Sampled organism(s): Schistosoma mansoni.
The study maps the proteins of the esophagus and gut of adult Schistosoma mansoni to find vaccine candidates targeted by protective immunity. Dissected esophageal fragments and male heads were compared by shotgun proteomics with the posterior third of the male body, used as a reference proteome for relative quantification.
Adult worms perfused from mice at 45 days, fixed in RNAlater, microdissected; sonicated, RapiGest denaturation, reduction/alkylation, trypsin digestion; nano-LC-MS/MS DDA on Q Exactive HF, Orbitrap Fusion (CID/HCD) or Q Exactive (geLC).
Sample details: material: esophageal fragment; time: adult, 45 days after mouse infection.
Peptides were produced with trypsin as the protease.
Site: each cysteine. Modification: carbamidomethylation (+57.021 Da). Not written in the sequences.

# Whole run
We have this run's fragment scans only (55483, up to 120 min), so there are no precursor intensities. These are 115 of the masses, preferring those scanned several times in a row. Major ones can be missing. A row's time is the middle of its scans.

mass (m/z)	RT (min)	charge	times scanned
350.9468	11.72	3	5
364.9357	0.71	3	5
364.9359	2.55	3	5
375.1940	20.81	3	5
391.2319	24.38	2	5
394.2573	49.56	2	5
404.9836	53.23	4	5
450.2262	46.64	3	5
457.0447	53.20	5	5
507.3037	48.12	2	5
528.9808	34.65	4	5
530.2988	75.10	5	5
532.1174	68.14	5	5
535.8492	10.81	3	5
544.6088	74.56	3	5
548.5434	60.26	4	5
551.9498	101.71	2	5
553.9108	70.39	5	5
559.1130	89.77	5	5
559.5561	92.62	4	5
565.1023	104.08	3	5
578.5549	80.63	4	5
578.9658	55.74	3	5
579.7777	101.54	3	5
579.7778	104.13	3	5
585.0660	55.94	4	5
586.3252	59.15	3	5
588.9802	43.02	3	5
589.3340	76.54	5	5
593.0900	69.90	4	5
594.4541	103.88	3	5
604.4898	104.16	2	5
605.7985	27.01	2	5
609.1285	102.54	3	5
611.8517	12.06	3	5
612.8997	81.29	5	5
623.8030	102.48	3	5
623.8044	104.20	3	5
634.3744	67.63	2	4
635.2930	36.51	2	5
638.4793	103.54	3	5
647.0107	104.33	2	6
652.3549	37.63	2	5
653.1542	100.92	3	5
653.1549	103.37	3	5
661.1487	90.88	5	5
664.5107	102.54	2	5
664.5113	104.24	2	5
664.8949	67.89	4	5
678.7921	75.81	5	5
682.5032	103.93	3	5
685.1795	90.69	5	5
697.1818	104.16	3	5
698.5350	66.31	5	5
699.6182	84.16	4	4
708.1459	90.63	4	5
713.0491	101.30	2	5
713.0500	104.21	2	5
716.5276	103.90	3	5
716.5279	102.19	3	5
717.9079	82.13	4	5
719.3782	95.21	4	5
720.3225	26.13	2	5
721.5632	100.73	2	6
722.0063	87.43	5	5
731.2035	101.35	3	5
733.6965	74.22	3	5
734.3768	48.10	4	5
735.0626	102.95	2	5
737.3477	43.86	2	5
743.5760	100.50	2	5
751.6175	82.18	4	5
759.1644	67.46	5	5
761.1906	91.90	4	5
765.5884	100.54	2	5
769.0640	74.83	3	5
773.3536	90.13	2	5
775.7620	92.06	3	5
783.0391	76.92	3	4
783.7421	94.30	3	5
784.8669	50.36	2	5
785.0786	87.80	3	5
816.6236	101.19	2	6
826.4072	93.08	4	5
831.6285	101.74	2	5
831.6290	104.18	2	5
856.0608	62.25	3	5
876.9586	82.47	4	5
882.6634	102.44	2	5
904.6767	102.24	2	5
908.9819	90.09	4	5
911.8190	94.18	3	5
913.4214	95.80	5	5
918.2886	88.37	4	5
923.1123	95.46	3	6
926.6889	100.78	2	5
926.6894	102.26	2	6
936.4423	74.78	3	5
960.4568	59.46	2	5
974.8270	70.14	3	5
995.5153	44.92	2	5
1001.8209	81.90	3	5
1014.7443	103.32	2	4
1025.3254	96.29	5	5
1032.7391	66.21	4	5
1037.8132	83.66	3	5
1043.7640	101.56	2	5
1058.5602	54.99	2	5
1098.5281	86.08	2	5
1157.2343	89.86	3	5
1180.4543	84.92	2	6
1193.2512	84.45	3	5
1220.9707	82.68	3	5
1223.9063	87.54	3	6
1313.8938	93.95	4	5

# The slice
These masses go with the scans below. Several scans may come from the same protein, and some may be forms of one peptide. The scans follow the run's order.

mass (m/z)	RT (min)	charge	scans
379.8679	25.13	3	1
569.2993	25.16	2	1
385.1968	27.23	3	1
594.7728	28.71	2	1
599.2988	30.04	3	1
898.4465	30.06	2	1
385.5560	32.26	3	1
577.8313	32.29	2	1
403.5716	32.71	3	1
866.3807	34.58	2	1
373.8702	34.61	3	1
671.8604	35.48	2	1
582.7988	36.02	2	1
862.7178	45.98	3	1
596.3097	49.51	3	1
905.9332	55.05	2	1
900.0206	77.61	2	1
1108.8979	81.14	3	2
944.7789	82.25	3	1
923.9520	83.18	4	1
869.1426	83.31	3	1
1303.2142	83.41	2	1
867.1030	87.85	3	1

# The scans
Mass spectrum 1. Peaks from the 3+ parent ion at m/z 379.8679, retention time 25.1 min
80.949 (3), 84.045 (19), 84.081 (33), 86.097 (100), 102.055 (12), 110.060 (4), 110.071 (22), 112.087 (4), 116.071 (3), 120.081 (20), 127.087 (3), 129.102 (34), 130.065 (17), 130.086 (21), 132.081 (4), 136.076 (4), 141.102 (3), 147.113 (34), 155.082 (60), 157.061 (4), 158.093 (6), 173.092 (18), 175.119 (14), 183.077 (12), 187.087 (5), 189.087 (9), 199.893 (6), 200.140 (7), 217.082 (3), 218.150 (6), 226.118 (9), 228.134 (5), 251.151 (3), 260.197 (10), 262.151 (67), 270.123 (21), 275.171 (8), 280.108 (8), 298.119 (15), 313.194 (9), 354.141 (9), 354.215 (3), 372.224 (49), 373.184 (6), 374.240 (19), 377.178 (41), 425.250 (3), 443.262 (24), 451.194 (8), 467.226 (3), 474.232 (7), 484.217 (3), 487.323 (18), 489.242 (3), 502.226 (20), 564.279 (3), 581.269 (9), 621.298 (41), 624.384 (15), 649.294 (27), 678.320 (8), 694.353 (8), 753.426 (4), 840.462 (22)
Annotated peaks: y1 at 147.113 | y2 at 260.197 | y3 at 374.240 | y4 at 487.323 | y5 at 624.384 | y6 at 753.426 | y7 at 840.462 | y1-H2O at 129.102 | y1-NH3 at 130.086 | b2-H2O at 183.077 | a1 at 102.055 | a2 at 173.092 | int. SEH at 354.141 | int. PSEH at 451.194 | int. SEHI at 467.226 | int. PSEHI at 564.279 | int. PSEHIN at 678.320 | imm. E-H2O at 84.045 | imm. K-NH3 at 84.081 | imm. L/I at 86.097 | imm. H at 110.071
Candidates, best first: {"EAPSEHINIK": "99%"}

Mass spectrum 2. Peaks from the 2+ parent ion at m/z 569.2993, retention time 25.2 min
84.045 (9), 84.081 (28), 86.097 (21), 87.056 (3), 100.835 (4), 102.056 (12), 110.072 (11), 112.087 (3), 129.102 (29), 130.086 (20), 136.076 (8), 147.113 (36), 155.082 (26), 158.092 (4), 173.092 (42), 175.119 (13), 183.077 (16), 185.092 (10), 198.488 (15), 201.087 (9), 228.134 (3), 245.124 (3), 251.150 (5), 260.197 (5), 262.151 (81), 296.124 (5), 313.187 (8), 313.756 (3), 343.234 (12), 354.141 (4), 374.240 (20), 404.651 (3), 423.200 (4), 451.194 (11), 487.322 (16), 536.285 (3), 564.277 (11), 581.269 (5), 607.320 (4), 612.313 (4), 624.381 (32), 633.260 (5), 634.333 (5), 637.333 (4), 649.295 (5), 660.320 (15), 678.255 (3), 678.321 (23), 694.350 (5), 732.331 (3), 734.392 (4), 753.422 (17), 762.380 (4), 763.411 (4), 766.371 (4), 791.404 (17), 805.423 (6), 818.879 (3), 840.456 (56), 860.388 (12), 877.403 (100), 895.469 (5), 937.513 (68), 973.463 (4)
Same neutral mass as scan 1, in a different charge state and at about the same time. Shared peaks include scan 1's y1, y2, y3, y4, y5, y6 and y7.
Annotated peaks: y1 at 147.113 | y2 at 260.197 | y3 at 374.240 | y4 at 487.322 | y5 at 624.381 | y6 at 753.422 | y7 at 840.456 | y8 at 937.513 | b2 at 201.087 | y1-H2O at 129.102 | y1-NH3 at 130.086 | b2-H2O at 183.077 | b6-H2O at 633.260 | b8-H2O at 860.388 | a1 at 102.056 | a2 at 173.092 | int. PS at 185.092 | int. IN at 228.134 | int. HI at 251.150 | int. SEH at 354.141 | int. PSEH at 451.194 | int. PSEHI at 564.277 | int. PSEHIN at 678.321 | imm. E-H2O at 84.045 | imm. K-NH3 at 84.081 | imm. L/I at 86.097 | imm. N at 87.056 | imm. H at 110.072
Candidates, best first: {"EAPSEHINIK": "99%"}

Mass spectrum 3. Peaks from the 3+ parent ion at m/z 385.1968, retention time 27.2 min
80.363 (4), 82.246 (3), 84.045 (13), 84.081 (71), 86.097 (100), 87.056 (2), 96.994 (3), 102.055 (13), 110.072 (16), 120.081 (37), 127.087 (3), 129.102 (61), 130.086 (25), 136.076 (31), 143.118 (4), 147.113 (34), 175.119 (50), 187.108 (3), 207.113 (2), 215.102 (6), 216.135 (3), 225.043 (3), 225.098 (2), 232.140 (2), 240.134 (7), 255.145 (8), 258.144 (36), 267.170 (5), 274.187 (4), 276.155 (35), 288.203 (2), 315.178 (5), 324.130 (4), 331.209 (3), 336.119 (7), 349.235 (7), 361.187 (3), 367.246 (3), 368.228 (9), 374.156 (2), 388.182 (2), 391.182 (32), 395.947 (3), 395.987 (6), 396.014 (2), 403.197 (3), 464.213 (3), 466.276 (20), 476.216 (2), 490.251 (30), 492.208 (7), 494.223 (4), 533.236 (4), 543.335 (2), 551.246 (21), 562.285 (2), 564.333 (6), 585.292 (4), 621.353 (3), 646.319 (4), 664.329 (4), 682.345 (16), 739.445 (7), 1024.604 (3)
Annotated peaks: y1 at 147.113 | y2 at 276.155 | y3 at 391.182 | y4 at 490.251 | b2 at 216.135 | b4 at 494.223 | b5 at 551.246 | b6 at 664.329 | y1-H2O at 129.102 | y1-NH3 at 130.086 | y2-H2O at 258.144 | y3-NH3 at 374.156 | b3-H2O at 361.187 | b4-H2O at 476.216 | b5-H2O at 533.236 | b6-H2O at 646.319 | int. VD-CO at 187.108 | int. VD at 215.102 | int. YDG at 336.119 | int. KYDG at 464.213 | imm. E-H2O at 84.045 | imm. K-NH3 at 84.081 | imm. L/I at 86.097 | imm. E at 102.055 | imm. Y at 136.076
Candidates, best first: {"SKYDGLVDEK": "99%"}

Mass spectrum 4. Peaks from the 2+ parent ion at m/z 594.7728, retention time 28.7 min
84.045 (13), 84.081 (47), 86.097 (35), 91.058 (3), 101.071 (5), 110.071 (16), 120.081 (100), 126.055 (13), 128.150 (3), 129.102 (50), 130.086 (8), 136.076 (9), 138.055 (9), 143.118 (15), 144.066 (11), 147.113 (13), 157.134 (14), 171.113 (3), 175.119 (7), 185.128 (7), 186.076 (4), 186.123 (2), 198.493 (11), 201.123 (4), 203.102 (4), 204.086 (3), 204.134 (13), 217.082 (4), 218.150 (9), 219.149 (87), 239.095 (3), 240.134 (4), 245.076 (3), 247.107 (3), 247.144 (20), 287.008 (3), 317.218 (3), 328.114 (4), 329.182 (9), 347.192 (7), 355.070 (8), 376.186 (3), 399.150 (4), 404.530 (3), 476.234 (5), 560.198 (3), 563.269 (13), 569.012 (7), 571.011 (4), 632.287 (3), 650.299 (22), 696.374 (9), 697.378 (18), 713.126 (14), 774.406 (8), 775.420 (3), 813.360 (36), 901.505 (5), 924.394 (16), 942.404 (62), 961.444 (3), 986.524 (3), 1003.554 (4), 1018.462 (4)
Annotated peaks: y1 at 147.113 | y2 at 218.150 | y3 at 347.192 | y4 at 476.234 | y5 at 563.269 | y6 at 650.299 | y7 at 813.360 | y8 at 942.404 | b2 at 247.144 | b3 at 376.186 | y1-H2O at 129.102 | y1-NH3 at 130.086 | y2-NH3 at 201.123 | y3-H2O at 329.182 | y6-H2O at 632.287 | y8-H2O at 924.394 | a2 at 219.149 | int. SE at 217.082 | imm. E-H2O at 84.045 | imm. K-NH3 at 84.081 | imm. F at 120.081 | imm. Y at 136.076
Candidates, best first: {"FVEYSSEEAK": "99%"}

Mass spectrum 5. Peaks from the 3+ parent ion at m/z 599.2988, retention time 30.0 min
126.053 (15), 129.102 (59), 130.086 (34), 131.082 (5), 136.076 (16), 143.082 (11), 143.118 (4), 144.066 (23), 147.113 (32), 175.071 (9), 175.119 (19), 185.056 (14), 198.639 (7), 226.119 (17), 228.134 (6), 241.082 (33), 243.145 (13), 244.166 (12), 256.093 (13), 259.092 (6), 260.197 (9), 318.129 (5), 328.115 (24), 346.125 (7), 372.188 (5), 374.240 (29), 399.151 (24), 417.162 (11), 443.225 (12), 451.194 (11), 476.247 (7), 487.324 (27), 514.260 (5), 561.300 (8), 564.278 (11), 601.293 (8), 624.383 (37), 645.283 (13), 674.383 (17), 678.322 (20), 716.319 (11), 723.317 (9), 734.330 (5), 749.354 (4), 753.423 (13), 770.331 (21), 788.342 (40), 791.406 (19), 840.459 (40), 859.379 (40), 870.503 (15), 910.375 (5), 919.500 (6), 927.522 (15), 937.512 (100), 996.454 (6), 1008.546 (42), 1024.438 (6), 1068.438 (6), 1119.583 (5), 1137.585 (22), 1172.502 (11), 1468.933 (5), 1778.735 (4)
Relative to scan 2, this peptide measures about 658.29 Da heavier. Shared peaks include that scan's y1, y2, y3, y4, y5, y6, y7 and y8. Shifted by that mass: scan 2's b2 to 859.379 (b8 here).
Annotated peaks: y1 at 147.113 | y2 at 260.197 | y3 at 374.240 | y4 at 487.324 | y4^2+ at 244.166 | y5 at 624.383 | y6 at 753.423 | y7 at 840.459 | y8 at 937.512 | y9 at 1008.546 | y10 at 1137.585 | b1 at 144.066 | b2 at 259.092 | b3 at 346.125 | b4 at 417.162 | b7 at 788.342 | b8 at 859.379 | b11 at 1172.502 | y1-H2O at 129.102 | y1-NH3 at 130.086 | y8-H2O at 919.500 | y10-H2O at 1119.583 | b2-H2O at 241.082 | b3-H2O at 328.115 | b4-H2O at 399.151 | b7-H2O at 770.331 | a3 at 318.129 | int. IN at 228.134 | int. NK at 243.145 | int. NKE at 372.188 | int. ANKE at 443.225 | int. PSEH at 451.194 | int. PSEHI at 564.278 | int. PSEHIN at 678.322
Candidates, best first: {"[Acetyl]-TDSANKEAPSEHINIK": "99%"}
Likely also present: AAEGPVLNNVSK (2+), giving b2 at 143.082 | y5 at 561.300 | y6 at 674.383 | y8 at 870.503 | y9 at 927.522

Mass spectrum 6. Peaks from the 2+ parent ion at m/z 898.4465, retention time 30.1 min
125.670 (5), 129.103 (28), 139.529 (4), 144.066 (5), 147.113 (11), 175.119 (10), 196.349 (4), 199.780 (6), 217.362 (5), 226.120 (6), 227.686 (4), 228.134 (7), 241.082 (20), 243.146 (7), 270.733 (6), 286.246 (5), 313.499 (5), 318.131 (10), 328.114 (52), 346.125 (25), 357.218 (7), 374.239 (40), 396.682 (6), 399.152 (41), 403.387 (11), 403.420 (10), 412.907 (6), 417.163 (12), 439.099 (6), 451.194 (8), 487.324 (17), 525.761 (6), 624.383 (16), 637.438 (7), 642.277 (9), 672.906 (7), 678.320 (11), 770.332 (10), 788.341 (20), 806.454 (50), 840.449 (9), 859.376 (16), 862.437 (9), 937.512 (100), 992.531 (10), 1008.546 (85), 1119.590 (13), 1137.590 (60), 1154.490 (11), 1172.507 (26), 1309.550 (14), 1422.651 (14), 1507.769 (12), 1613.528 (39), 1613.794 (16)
The same neutral mass as scan 5, at another charge and at about the same time. The peaks in common include scan 5's y1, y3, y4, y5, y7, y8, y9 and y10.
Annotated peaks: y1 at 147.113 | y3 at 374.239 | y4 at 487.324 | y5 at 624.383 | y7 at 840.449 | y8 at 937.512 | y9 at 1008.546 | y10 at 1137.590 | b1 at 144.066 | b3 at 346.125 | b4 at 417.163 | b7 at 788.341 | b8 at 859.376 | b11 at 1172.507 | b13 at 1422.651 | y1-H2O at 129.103 | y10-H2O at 1119.590 | b2-H2O at 241.082 | b3-H2O at 328.114 | b4-H2O at 399.152 | b6-NH3 at 642.277 | b7-H2O at 770.332 | b11-H2O at 1154.490 | a3 at 318.131 | int. IN at 228.134 | int. NK at 243.146 | int. PSEH at 451.194 | int. PSEHIN at 678.320
Candidates, best first: {"[Acetyl]-TDSANKEAPSEHINIK": "99%"}

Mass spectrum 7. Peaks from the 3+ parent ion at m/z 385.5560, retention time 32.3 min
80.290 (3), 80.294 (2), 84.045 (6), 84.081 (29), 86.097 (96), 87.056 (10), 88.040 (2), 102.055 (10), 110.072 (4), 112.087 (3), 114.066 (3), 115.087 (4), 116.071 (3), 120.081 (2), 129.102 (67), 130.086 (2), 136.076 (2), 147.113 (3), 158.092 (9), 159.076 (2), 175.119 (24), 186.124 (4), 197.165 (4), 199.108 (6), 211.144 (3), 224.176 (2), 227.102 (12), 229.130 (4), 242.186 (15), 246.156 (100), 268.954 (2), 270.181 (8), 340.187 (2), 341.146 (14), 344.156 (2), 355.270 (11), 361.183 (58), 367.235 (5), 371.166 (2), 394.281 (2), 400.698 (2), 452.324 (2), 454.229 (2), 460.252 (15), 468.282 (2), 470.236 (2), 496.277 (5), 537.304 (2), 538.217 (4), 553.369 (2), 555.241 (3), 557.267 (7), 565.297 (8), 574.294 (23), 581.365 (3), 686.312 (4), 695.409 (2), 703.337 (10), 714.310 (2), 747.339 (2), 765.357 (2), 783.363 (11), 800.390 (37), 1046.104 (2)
Annotated peaks: y1 at 175.119 | y2 at 246.156 | y3 at 361.183 | y4 at 460.252 | y5 at 574.294 | y6 at 703.337 | y7 at 800.390 | y7^2+ at 400.698 | b2 at 242.186 | b3 at 355.270 | b4 at 452.324 | b5 at 581.365 | b6 at 695.409 | y1-NH3 at 158.092 | y2-NH3 at 229.130 | y3-NH3 at 344.156 | y5-NH3 at 557.267 | y6-NH3 at 686.312 | y7-NH3 at 783.363 | b2-H2O at 224.176 | a5 at 553.369 | int. PE-CO at 199.108 | int. IP at 211.144 | int. PE at 227.102 | int. IPE at 340.187 | int. PEN at 341.146 | int. IPEN at 454.229 | int. KIPE at 468.282 | int. PENVD at 555.241 | imm. E-H2O at 84.045 | imm. K-NH3 at 84.081 | imm. L/I at 86.097 | imm. N at 87.056 | imm. D at 88.040 | imm. E at 102.055 | imm. R-NH3 at 112.087
Candidates, best first: {"IKIPENVDAR": "98%"}

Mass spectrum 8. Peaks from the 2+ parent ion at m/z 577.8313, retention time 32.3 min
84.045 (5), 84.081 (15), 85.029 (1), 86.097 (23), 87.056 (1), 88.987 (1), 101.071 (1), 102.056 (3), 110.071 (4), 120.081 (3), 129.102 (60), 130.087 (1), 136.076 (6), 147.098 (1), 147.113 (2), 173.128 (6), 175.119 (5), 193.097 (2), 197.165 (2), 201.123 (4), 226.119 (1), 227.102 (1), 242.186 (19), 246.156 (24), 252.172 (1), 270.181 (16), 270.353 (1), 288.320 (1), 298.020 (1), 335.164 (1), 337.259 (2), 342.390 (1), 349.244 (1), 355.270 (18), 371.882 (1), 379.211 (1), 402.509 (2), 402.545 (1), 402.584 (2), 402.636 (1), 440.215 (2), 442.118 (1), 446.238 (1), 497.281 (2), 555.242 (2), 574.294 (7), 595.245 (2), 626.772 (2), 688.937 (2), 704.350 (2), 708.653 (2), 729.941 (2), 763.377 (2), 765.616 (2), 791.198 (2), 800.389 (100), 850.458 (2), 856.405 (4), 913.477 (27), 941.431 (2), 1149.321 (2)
Same neutral mass as scan 7, at another charge and at about the same time. Recurring here: that scan's b2, b3, y1, y2, y5 and y7.
Annotated peaks: y1 at 175.119 | y2 at 246.156 | y5 at 574.294 | y7 at 800.389 | y8 at 913.477 | b2 at 242.186 | b3 at 355.270 | b3-H2O at 337.259 | int. PE at 227.102 | int. PENV at 440.215 | int. PENVD at 555.242 | imm. E-H2O at 84.045 | imm. K-NH3 at 84.081 | imm. L/I at 86.097 | imm. N at 87.056 | imm. E at 102.056
Candidates, best first: {"IKIPENVDAR": "99%"}

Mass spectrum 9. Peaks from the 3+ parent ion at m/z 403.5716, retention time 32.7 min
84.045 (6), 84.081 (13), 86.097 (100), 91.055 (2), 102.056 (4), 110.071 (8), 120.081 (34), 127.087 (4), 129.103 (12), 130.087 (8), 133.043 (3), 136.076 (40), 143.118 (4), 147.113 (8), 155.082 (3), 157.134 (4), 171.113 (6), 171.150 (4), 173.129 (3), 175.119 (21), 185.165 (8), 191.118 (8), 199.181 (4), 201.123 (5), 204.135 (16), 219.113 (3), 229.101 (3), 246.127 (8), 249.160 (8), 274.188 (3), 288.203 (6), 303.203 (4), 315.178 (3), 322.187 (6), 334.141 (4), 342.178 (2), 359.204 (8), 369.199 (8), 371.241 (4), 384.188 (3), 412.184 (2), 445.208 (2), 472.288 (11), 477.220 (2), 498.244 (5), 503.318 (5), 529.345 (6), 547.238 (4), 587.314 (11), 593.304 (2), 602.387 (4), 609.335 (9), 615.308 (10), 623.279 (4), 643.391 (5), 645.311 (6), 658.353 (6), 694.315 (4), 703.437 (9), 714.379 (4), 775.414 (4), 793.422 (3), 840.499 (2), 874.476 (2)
Annotated peaks: y1 at 147.113 | y2 at 204.135 | y3 at 303.203 | y5 at 503.318 | y6 at 602.387 | y7 at 703.437 | y8 at 840.499 | b2 at 171.113 | b8 at 793.422 | y1-H2O at 129.103 | y1-NH3 at 130.087 | b8-H2O at 775.414 | a2 at 143.118 | imm. K-NH3 at 84.081 | imm. L/I at 86.097 | imm. H at 110.071
Candidates, best first: {"IGPTHTVSLVGK": "99%"}

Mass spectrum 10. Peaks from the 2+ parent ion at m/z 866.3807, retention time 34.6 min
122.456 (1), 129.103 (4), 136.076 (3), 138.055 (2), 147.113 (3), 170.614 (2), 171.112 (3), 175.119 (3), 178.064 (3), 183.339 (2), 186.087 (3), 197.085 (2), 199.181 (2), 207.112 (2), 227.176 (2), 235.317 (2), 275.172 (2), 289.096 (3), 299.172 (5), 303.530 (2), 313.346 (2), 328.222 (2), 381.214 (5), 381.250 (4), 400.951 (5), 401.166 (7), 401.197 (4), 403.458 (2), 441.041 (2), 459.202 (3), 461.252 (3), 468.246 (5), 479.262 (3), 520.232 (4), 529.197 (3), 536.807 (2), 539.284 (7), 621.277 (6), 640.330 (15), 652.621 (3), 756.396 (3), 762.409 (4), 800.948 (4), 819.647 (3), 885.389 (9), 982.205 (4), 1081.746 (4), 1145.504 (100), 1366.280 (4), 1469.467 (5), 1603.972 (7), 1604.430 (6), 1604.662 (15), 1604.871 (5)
Annotated peaks: y1 at 175.119 | y5 at 520.232 | y6 at 621.277 | y8 at 885.389 | y10 at 1145.504 | b2 at 171.112 | b3 at 299.172 | b4 at 459.202 | int. GQ at 186.087 | int. QC at 289.096 | imm. Y at 136.076
Candidates, best first: {"LGQCQPYTYTGCGAR": "99%"}

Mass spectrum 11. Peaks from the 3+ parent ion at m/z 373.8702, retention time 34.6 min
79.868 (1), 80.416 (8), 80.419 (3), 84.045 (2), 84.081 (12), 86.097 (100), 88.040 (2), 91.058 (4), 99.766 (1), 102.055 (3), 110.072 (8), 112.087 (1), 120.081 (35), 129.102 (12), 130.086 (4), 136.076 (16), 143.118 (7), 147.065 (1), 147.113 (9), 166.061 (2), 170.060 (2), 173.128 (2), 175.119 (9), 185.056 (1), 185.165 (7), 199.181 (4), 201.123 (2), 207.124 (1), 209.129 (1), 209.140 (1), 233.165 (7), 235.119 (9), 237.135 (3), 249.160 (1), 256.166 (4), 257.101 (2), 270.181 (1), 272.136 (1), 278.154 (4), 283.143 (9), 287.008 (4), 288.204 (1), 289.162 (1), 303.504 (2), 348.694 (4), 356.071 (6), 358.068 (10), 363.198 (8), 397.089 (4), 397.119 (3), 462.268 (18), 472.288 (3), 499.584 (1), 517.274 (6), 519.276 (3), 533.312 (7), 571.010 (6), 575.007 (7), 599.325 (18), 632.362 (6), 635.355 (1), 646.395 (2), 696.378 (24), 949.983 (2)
Annotated peaks: y1 at 175.119 | y3 at 363.198 | y4 at 462.268 | y5 at 599.325 | y6 at 696.378 | y6^2+ at 348.694 | a2 at 233.165 | int. VT-CO at 173.128 | int. VT at 201.123 | int. PH-CO at 207.124 | int. HV-CO at 209.140 | int. PH at 235.119 | int. HV at 237.135 | imm. L/I at 86.097 | imm. H at 110.072 | imm. R-NH3 at 112.087 | imm. F at 120.081 | imm. Y at 136.076
Candidates, best first: {"IFYPHVTSR": "99%"}

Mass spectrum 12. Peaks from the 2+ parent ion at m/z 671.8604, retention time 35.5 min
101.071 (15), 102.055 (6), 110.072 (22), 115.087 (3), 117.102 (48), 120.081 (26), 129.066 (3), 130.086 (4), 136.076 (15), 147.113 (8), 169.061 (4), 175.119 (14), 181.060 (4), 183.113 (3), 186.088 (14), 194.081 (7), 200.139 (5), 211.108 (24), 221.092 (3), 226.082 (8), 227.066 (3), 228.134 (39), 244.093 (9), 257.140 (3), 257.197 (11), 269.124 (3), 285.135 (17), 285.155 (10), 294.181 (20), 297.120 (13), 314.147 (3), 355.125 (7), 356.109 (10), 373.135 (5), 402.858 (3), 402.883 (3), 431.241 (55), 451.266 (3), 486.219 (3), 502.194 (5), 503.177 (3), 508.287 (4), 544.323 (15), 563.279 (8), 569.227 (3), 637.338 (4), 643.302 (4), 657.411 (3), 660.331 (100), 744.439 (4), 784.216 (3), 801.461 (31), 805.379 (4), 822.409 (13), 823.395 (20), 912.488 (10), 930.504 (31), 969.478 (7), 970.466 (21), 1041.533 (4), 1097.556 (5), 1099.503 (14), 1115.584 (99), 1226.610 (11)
Annotated peaks: y1 at 147.113 | y2 at 294.181 | y3 at 431.241 | y4 at 544.323 | y5 at 657.411 | y6 at 744.439 | y7 at 801.461 | y8 at 930.504 | y10 at 1115.584 | b2 at 228.134 | b3 at 285.155 | y1-NH3 at 130.086 | y9-NH3 at 1041.533 | y11-NH3 at 1226.610 | b2-NH3 at 211.108 | a2 at 200.139 | int. QG at 186.088 | int. HF-CO at 257.140 | int. HF at 285.135 | int. QGQ at 314.147 | int. SIIH at 451.266 | imm. Q at 101.071 | imm. E at 102.055 | imm. H at 110.072 | imm. F at 120.081
Candidates, best first: {"VQGQEGSIIHFK": "99%"}

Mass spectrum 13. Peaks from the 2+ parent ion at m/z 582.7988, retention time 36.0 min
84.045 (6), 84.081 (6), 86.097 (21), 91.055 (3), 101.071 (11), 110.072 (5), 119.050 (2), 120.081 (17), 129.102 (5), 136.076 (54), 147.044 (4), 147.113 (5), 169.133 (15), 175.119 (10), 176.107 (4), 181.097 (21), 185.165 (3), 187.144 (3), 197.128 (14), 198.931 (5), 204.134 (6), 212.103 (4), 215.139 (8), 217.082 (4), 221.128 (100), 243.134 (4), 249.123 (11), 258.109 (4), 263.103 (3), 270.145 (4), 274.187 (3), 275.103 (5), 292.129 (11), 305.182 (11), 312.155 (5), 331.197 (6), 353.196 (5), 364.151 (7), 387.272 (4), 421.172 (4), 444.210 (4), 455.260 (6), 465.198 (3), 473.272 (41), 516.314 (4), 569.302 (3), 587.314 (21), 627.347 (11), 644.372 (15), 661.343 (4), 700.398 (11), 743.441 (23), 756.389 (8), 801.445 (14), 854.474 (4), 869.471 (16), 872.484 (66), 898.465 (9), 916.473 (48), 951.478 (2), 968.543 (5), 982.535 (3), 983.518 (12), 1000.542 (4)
Annotated peaks: y1 at 147.113 | y2 at 204.134 | y3 at 305.182 | y5 at 473.272 | y6 at 587.314 | y7 at 700.398 | y8 at 801.445 | y9 at 916.473 | b2 at 249.123 | b3 at 364.151 | b4 at 465.198 | y1-H2O at 129.102 | y5-H2O at 455.260 | y6-H2O at 569.302 | y9-H2O at 898.465 | a2 at 221.128 | int. TI-CO at 187.144 | int. TI-H2O at 197.128 | int. NP at 212.103 | int. TI at 215.139 | int. DT at 217.082 | int. FD at 263.103 | int. PAT at 270.145 | int. DTIN at 444.210 | imm. K-NH3 at 84.081 | imm. L/I at 86.097 | imm. F at 120.081
Candidates, best first: {"TFDTINPATGK": "99%"}

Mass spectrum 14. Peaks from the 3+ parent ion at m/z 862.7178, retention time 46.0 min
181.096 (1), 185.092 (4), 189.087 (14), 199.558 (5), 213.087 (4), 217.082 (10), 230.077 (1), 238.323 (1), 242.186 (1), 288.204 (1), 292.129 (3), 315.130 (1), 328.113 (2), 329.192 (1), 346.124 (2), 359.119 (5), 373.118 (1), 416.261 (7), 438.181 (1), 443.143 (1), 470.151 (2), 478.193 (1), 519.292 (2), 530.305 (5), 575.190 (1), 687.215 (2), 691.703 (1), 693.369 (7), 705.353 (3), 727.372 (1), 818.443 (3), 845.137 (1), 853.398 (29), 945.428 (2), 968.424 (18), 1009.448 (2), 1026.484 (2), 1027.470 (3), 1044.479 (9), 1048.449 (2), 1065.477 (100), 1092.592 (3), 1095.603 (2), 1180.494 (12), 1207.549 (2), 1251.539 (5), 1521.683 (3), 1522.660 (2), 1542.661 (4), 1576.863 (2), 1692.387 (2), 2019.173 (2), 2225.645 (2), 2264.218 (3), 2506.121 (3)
Annotated peaks: y2 at 288.204 | y4 at 416.261 | y5 at 530.305 | y6 at 693.369 | y7 at 853.398 | y8 at 968.424 | y9 at 1065.477 | y10 at 1180.494 | y11 at 1251.539 | y13 at 1542.661 | b2 at 217.082 | b3 at 346.124 | b5 at 575.190 | b9 at 1044.479 | b10 at 1207.549 | b13 at 1521.683 | y9-NH3 at 1048.449 | b3-H2O at 328.113 | b4-NH3 at 443.143 | b6-NH3 at 687.215 | b9-H2O at 1026.484 | a2 at 189.087 | int. DP-CO at 185.092 | int. DP at 213.087 | int. ND at 230.077 | int. LK at 242.186 | int. YQ at 292.129 | int. QAD at 315.130 | int. END at 359.119 | int. PDC at 373.118 | int. YQAD at 478.193 | int. KVYQ at 519.292
Candidates, best first: {"SEENDELKVYQADPDCYNGAIR": "99%"}

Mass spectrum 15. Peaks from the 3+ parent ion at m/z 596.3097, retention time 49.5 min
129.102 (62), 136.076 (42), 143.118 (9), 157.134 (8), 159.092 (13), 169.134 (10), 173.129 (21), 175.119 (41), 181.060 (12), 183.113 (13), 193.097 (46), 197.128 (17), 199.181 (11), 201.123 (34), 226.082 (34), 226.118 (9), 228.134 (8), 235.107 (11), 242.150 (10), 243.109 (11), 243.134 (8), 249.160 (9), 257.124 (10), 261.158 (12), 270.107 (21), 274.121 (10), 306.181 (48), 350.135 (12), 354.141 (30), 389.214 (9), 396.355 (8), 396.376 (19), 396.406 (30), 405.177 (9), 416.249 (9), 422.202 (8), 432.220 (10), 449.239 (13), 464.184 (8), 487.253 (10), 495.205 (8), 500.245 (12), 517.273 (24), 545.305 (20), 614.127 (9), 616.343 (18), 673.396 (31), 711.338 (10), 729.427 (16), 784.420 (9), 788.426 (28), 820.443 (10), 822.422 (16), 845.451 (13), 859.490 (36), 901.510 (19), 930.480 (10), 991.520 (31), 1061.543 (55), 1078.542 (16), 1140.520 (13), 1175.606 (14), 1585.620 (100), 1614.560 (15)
Annotated peaks: y1 at 175.119 | y3 at 432.220 | y4 at 545.305 | y5 at 673.396 | y6 at 788.426 | y7 at 901.510 | y8 at 1061.543 | b2-H2O at 226.082 | b3-H2O at 354.141
Candidates, best first: {"ENQIQLCLDKIQER": "99%"}
Likely also present: LSFDLVQQNK (2+), giving b2 at 201.123 | y2 at 261.158 | y3 at 389.214 | y4 at 517.273 | y5 at 616.343 | y6 at 729.427 | y8 at 991.520

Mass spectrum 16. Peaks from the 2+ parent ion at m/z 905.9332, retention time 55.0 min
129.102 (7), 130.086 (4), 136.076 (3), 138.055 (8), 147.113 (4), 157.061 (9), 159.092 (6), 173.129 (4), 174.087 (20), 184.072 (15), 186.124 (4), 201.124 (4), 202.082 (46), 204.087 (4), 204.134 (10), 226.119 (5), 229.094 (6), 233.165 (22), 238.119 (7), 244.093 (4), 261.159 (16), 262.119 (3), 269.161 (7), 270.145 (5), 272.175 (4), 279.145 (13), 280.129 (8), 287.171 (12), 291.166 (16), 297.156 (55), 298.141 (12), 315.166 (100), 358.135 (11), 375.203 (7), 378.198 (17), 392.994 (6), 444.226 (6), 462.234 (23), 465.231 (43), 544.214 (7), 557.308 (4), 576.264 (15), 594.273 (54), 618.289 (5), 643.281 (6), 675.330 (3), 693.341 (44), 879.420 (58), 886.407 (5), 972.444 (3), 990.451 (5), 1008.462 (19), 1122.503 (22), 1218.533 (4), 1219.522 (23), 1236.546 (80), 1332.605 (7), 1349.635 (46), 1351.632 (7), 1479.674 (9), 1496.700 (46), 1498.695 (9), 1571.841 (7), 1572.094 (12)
Annotated peaks: y1 at 147.113 | y2 at 204.134 | y3 at 291.166 | y4 at 378.198 | y5 at 465.231 | y6 at 594.273 | y7 at 693.341 | y8 at 879.420 | y9 at 1008.462 | y10 at 1122.503 | y11 at 1236.546 | y12 at 1349.635 | y13 at 1496.700 | b2 at 202.082 | b3 at 315.166 | b4 at 462.234 | y1-H2O at 129.102 | y1-NH3 at 130.086 | y2-H2O at 186.124 | y6-H2O at 576.264 | y9-H2O at 990.451 | y11-H2O at 1218.533 | y11-NH3 at 1219.522 | y12-NH3 at 1332.605 | y13-NH3 at 1479.674 | b2-H2O at 184.072 | b3-H2O at 297.156 | b3-NH3 at 298.141 | b4-H2O at 444.226 | b5-H2O at 557.308 | a2 at 174.087 | a3 at 287.171 | int. SI-CO at 173.129 | int. SI at 201.124 | int. NN at 229.094 | int. IF-CO at 233.165 | int. NE at 244.093 | int. IF at 261.159 | int. NNE at 358.135 | int. FIN at 375.203 | int. NNEW at 544.214 | imm. W at 159.092
Candidates, best first: {"NSIFINNEWVESSSGK": "99%"}

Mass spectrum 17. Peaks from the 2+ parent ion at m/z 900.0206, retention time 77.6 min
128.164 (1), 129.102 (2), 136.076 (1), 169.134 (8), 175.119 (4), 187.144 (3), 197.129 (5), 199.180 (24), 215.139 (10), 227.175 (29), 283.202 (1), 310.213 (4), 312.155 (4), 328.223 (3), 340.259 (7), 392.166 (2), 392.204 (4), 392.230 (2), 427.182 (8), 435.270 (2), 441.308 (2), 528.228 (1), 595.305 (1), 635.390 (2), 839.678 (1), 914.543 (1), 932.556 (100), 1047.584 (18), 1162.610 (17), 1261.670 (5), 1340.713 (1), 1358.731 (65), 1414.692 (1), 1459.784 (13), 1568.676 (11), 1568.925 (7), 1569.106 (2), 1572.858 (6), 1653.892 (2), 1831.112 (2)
Annotated peaks: y1 at 175.119 | y3 at 435.270 | y5 at 635.390 | y8 at 932.556 | y9 at 1047.584 | y10 at 1162.610 | y11 at 1261.670 | y12 at 1358.731 | y13 at 1459.784 | y14 at 1572.858 | b2 at 227.175 | b3 at 340.259 | b4 at 441.308 | y8-H2O at 914.543 | y12-H2O at 1340.713 | a2 at 199.180 | int. PV-CO at 169.134 | int. IT-CO at 187.144 | int. PV at 197.129 | int. IT at 215.139 | int. IIT-H2O at 310.213 | int. PVD at 312.155 | int. IIT at 328.223 | int. PVDD at 427.182
Candidates, best first: {"LIITPVDDPSLTVLFR": "99%"}

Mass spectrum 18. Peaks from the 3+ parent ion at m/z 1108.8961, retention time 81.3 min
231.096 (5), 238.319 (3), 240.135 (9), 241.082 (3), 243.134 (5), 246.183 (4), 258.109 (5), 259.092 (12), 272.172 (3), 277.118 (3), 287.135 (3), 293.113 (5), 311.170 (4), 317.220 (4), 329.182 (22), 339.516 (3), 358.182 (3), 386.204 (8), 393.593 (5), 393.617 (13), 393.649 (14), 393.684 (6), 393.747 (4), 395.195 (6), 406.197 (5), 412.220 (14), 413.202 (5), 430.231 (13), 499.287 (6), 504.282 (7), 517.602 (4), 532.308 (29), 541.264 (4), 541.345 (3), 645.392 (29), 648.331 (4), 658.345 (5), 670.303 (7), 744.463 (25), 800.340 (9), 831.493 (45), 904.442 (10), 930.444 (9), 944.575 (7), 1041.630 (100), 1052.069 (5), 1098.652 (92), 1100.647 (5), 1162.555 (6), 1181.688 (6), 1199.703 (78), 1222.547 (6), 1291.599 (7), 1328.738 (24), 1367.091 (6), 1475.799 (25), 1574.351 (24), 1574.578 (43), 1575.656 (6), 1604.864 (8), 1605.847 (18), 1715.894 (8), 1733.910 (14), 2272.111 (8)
Annotated peaks: y2 at 246.183 | y3 at 317.220 | y5 at 532.308 | y6 at 645.392 | y7 at 744.463 | y8 at 831.493 | y9 at 944.575 | y10 at 1041.630 | y11 at 1098.652 | y12 at 1199.703 | y13 at 1328.738 | y14 at 1475.799 | y15 at 1604.864 | y19^2+ at 1052.069 | b3 at 329.182 | b4 at 430.231 | b8 at 930.444 | b10 at 1222.547 | y12-H2O at 1181.688 | y16-NH3 at 1715.894 | b3-H2O at 311.170 | b4-H2O at 412.220 | b4-NH3 at 413.202 | b5-H2O at 541.264 | b6-H2O at 670.303 | b7-NH3 at 800.340 | int. TE at 231.096 | int. EE-H2O at 241.082 | int. EL at 243.134 | int. QE at 258.109 | int. EE at 259.092 | int. EF at 277.118 | int. TNA at 287.135 | int. YE at 293.113 | int. EKQ at 386.204 | int. ELY at 406.197 | int. IEKQ at 499.287
Candidates, best first: {"TNLTEEELYEIEKQEFETGPLSVLTNAVK": "99%"}

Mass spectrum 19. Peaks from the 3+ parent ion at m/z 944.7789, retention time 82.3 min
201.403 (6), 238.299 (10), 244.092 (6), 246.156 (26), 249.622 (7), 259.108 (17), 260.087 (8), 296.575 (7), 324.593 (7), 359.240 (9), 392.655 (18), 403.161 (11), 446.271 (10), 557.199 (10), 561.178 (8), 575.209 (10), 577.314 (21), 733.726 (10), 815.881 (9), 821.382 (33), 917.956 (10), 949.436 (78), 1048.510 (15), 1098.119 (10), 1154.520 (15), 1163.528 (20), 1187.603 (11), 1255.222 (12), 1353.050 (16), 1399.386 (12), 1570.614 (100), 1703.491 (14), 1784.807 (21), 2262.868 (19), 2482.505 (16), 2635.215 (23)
Annotated peaks: y2 at 246.156 | y3 at 359.240 | y4 at 446.271 | y5 at 577.314 | y7 at 821.382 | y8 at 949.436 | y9 at 1048.510 | y10 at 1163.528 | y16^2+ at 917.956 | b2 at 259.108 | b4 at 403.161 | b6 at 575.209 | b10 at 1154.520 | b16 at 1784.807 | b6-H2O at 557.199 | int. QD at 244.092 | int. GSD at 260.087
Candidates, best first: {"[Gln->pyro-Glu]-QFGSDGYFIRPTVFADVQDEMSIAR": "99%"}

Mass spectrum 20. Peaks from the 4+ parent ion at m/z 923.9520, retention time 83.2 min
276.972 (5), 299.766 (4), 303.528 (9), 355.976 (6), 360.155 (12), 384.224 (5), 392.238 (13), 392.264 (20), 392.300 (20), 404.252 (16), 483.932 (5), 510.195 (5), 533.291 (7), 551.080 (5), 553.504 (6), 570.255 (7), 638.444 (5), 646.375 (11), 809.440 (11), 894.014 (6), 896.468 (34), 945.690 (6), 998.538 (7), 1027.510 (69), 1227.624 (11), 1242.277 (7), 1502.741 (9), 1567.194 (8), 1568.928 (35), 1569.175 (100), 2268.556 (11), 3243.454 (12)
Annotated peaks: y4 at 404.252 | y5 at 533.291 | y6 at 646.375 | y7 at 809.440 | y8 at 896.468 | y9 at 1027.510 | y11 at 1227.624 | y13 at 1502.741 | b4 at 384.224 | int. PFD at 360.155 | int. DEHQ at 510.195
Candidates, best first: {"IVGNPFDLNTTQGPQVDEHQFQTVMSYIESGIK": "90%"}

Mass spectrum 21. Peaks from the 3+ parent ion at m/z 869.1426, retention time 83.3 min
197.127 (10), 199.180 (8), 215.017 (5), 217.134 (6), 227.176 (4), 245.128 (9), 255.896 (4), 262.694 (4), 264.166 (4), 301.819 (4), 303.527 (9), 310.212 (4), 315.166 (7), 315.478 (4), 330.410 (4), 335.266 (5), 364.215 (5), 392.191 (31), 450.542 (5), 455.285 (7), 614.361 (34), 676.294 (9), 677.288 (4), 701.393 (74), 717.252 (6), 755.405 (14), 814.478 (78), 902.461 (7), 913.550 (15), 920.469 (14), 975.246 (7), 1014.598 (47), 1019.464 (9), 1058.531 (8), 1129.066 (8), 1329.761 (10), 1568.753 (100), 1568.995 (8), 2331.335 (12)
Annotated peaks: y5 at 614.361 | y6 at 701.393 | y7 at 814.478 | y8 at 913.550 | y9 at 1014.598 | b2 at 227.176 | b8 at 920.469 | b3-H2O at 310.212 | b8-H2O at 902.461 | a2 at 199.180 | int. PF-CO at 217.134 | int. PF at 245.128 | int. SNI at 315.166
Candidates, best first: {"LLTYDSNIPFIGSGITVLSPLTQR": "90%"}

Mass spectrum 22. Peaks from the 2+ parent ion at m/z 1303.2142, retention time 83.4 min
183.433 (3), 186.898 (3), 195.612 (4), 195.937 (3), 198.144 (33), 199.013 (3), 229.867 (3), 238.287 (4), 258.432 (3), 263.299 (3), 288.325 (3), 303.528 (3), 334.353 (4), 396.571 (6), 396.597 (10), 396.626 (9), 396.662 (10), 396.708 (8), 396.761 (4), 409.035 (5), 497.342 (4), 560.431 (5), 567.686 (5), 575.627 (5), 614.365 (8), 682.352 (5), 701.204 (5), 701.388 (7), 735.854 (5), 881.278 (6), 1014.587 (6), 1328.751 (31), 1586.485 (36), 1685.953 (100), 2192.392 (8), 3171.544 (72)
The same neutral mass as scan 21, at another charge and at about the same time. Recurring here: scan 21's y5, y6 and y9.
Annotated peaks: y5 at 614.365 | y6 at 701.388 | y9 at 1014.587 | y13 at 1328.751 | y16 at 1685.953
Candidates, best first: {"LLTYDSNIPFIGSGITVLSPLTQR": "60%"}

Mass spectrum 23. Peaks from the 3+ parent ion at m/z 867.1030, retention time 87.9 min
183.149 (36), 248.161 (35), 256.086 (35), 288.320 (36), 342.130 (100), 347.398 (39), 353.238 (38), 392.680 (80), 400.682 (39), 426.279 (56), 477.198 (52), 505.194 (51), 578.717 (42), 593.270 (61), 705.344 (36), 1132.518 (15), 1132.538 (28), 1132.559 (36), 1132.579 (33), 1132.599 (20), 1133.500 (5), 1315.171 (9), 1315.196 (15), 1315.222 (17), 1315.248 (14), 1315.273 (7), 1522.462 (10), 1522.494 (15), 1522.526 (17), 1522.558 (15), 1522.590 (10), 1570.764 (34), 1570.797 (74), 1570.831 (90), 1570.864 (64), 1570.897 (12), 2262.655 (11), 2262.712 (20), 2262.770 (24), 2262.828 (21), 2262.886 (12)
Annotated peaks: y2 at 248.161 | y5 at 593.270 | y10 at 1132.559 | b3 at 342.130 | b4 at 505.194 | y14-NH3 at 1570.764 | a4 at 477.198
Candidates, best first: {"[Gln->pyro-Glu]-QTEYLPPLSINDLPLSLECGQTK": "60%"}

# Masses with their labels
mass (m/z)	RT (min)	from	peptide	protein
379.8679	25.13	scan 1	EAPSEHINIK	Small ubiquitin-related modifier (Q2VU48)
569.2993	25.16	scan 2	EAPSEHINIK	Small ubiquitin-related modifier (Q2VU48)
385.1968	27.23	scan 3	SKYDGLVDEK	PDZ_6 domain-containing protein (A0A5K4F0P7)
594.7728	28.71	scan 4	FVEYSSEEAK	Putative aldehyde dehydrogenase (G4VN20)
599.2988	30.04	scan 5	[Acetyl]-TDSANKEAPSEHINIK	Small ubiquitin-related modifier (Q2VU48)
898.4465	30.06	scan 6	[Acetyl]-TDSANKEAPSEHINIK	Small ubiquitin-related modifier (Q2VU48)
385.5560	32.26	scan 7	IKIPENVDAR	Nuclear movement protein related (A0A3Q0KLF0)
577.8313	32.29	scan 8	IKIPENVDAR	Nuclear movement protein related (A0A3Q0KLF0)
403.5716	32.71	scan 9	IGPTHTVSLVGK	Putative immunoglobulin domain superfamily (Sensory guidance protein) (A0A3Q0KT09)
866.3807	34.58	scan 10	LGQCQPYTYTGCGAR	Putative kunitz-type protease inhibitor (A0A3Q0KUE0)
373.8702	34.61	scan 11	IFYPHVTSR	Putative immunoglobulin domain superfamily (Sensory guidance protein) (A0A3Q0KT09)
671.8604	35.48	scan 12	VQGQEGSIIHFK	Small ubiquitin-related modifier (Q2VU48)
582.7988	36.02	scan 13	TFDTINPATGK	Putative aldehyde dehydrogenase (G4VN20)
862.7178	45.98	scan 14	SEENDELKVYQADPDCYNGAIR	Nuclear movement protein related (A0A3Q0KLF0)
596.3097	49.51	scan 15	ENQIQLCLDKIQER	Nuclear movement protein related (A0A3Q0KLF0)
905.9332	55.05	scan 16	NSIFINNEWVESSSGK	Putative aldehyde dehydrogenase (G4VN20)
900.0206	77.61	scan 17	LIITPVDDPSLTVLFR	Putative immunoglobulin domain superfamily (Sensory guidance protein) (A0A3Q0KT09)
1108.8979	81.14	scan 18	TNLTEEELYEIEKQEFETGPLSVLTNAVK	Small nuclear ribonucleoprotein Sm D2 (G4VT90)
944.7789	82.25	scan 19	[Gln->pyro-Glu]-QFGSDGYFIRPTVFADVQDEMSIAR	Putative aldehyde dehydrogenase (G4VN20)
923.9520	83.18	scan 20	IVGNPFDLNTTQGPQVDEHQFQTVMSYIESGIK	Putative aldehyde dehydrogenase (G4VN20)
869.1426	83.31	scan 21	LLTYDSNIPFIGSGITVLSPLTQR	Putative immunoglobulin domain superfamily (Sensory guidance protein) (A0A3Q0KT09)
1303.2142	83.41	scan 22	LLTYDSNIPFIGSGITVLSPLTQR (uncertain)	Putative immunoglobulin domain superfamily (Sensory guidance protein) (A0A3Q0KT09), if the peptide is right
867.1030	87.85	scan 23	[Gln->pyro-Glu]-QTEYLPPLSINDLPLSLECGQTK (uncertain)	Putative immunoglobulin domain superfamily (Sensory guidance protein) (A0A3Q0KT09), if the peptide is right

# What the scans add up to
- Scans 1, 2, 5, 6 and 12: 3 peptides of Small ubiquitin-related modifier (Q2VU48). These scans cover residues 2-29 of its 90 residues.
- Scans 4, 13, 16, 19 and 20: 5 peptides of Putative aldehyde dehydrogenase (G4VN20). These scans cover residues 39-65, 337-346, 349-381 and 392-416 of its 519 residues.
- Scans 7, 8, 14 and 15: 3 peptides of Nuclear movement protein related (A0A3Q0KLF0). These scans cover residues 122-143, 159-168 and 214-227 of its 322 residues.
- Scans 9, 11, 17 and 21: 4 peptides of Putative immunoglobulin domain superfamily (Sensory guidance protein) (A0A3Q0KT09). These scans cover residues 304-327, 498-509, 595-610 and 620-628 of its 806 residues. Scans 22 and 23 may belong here too.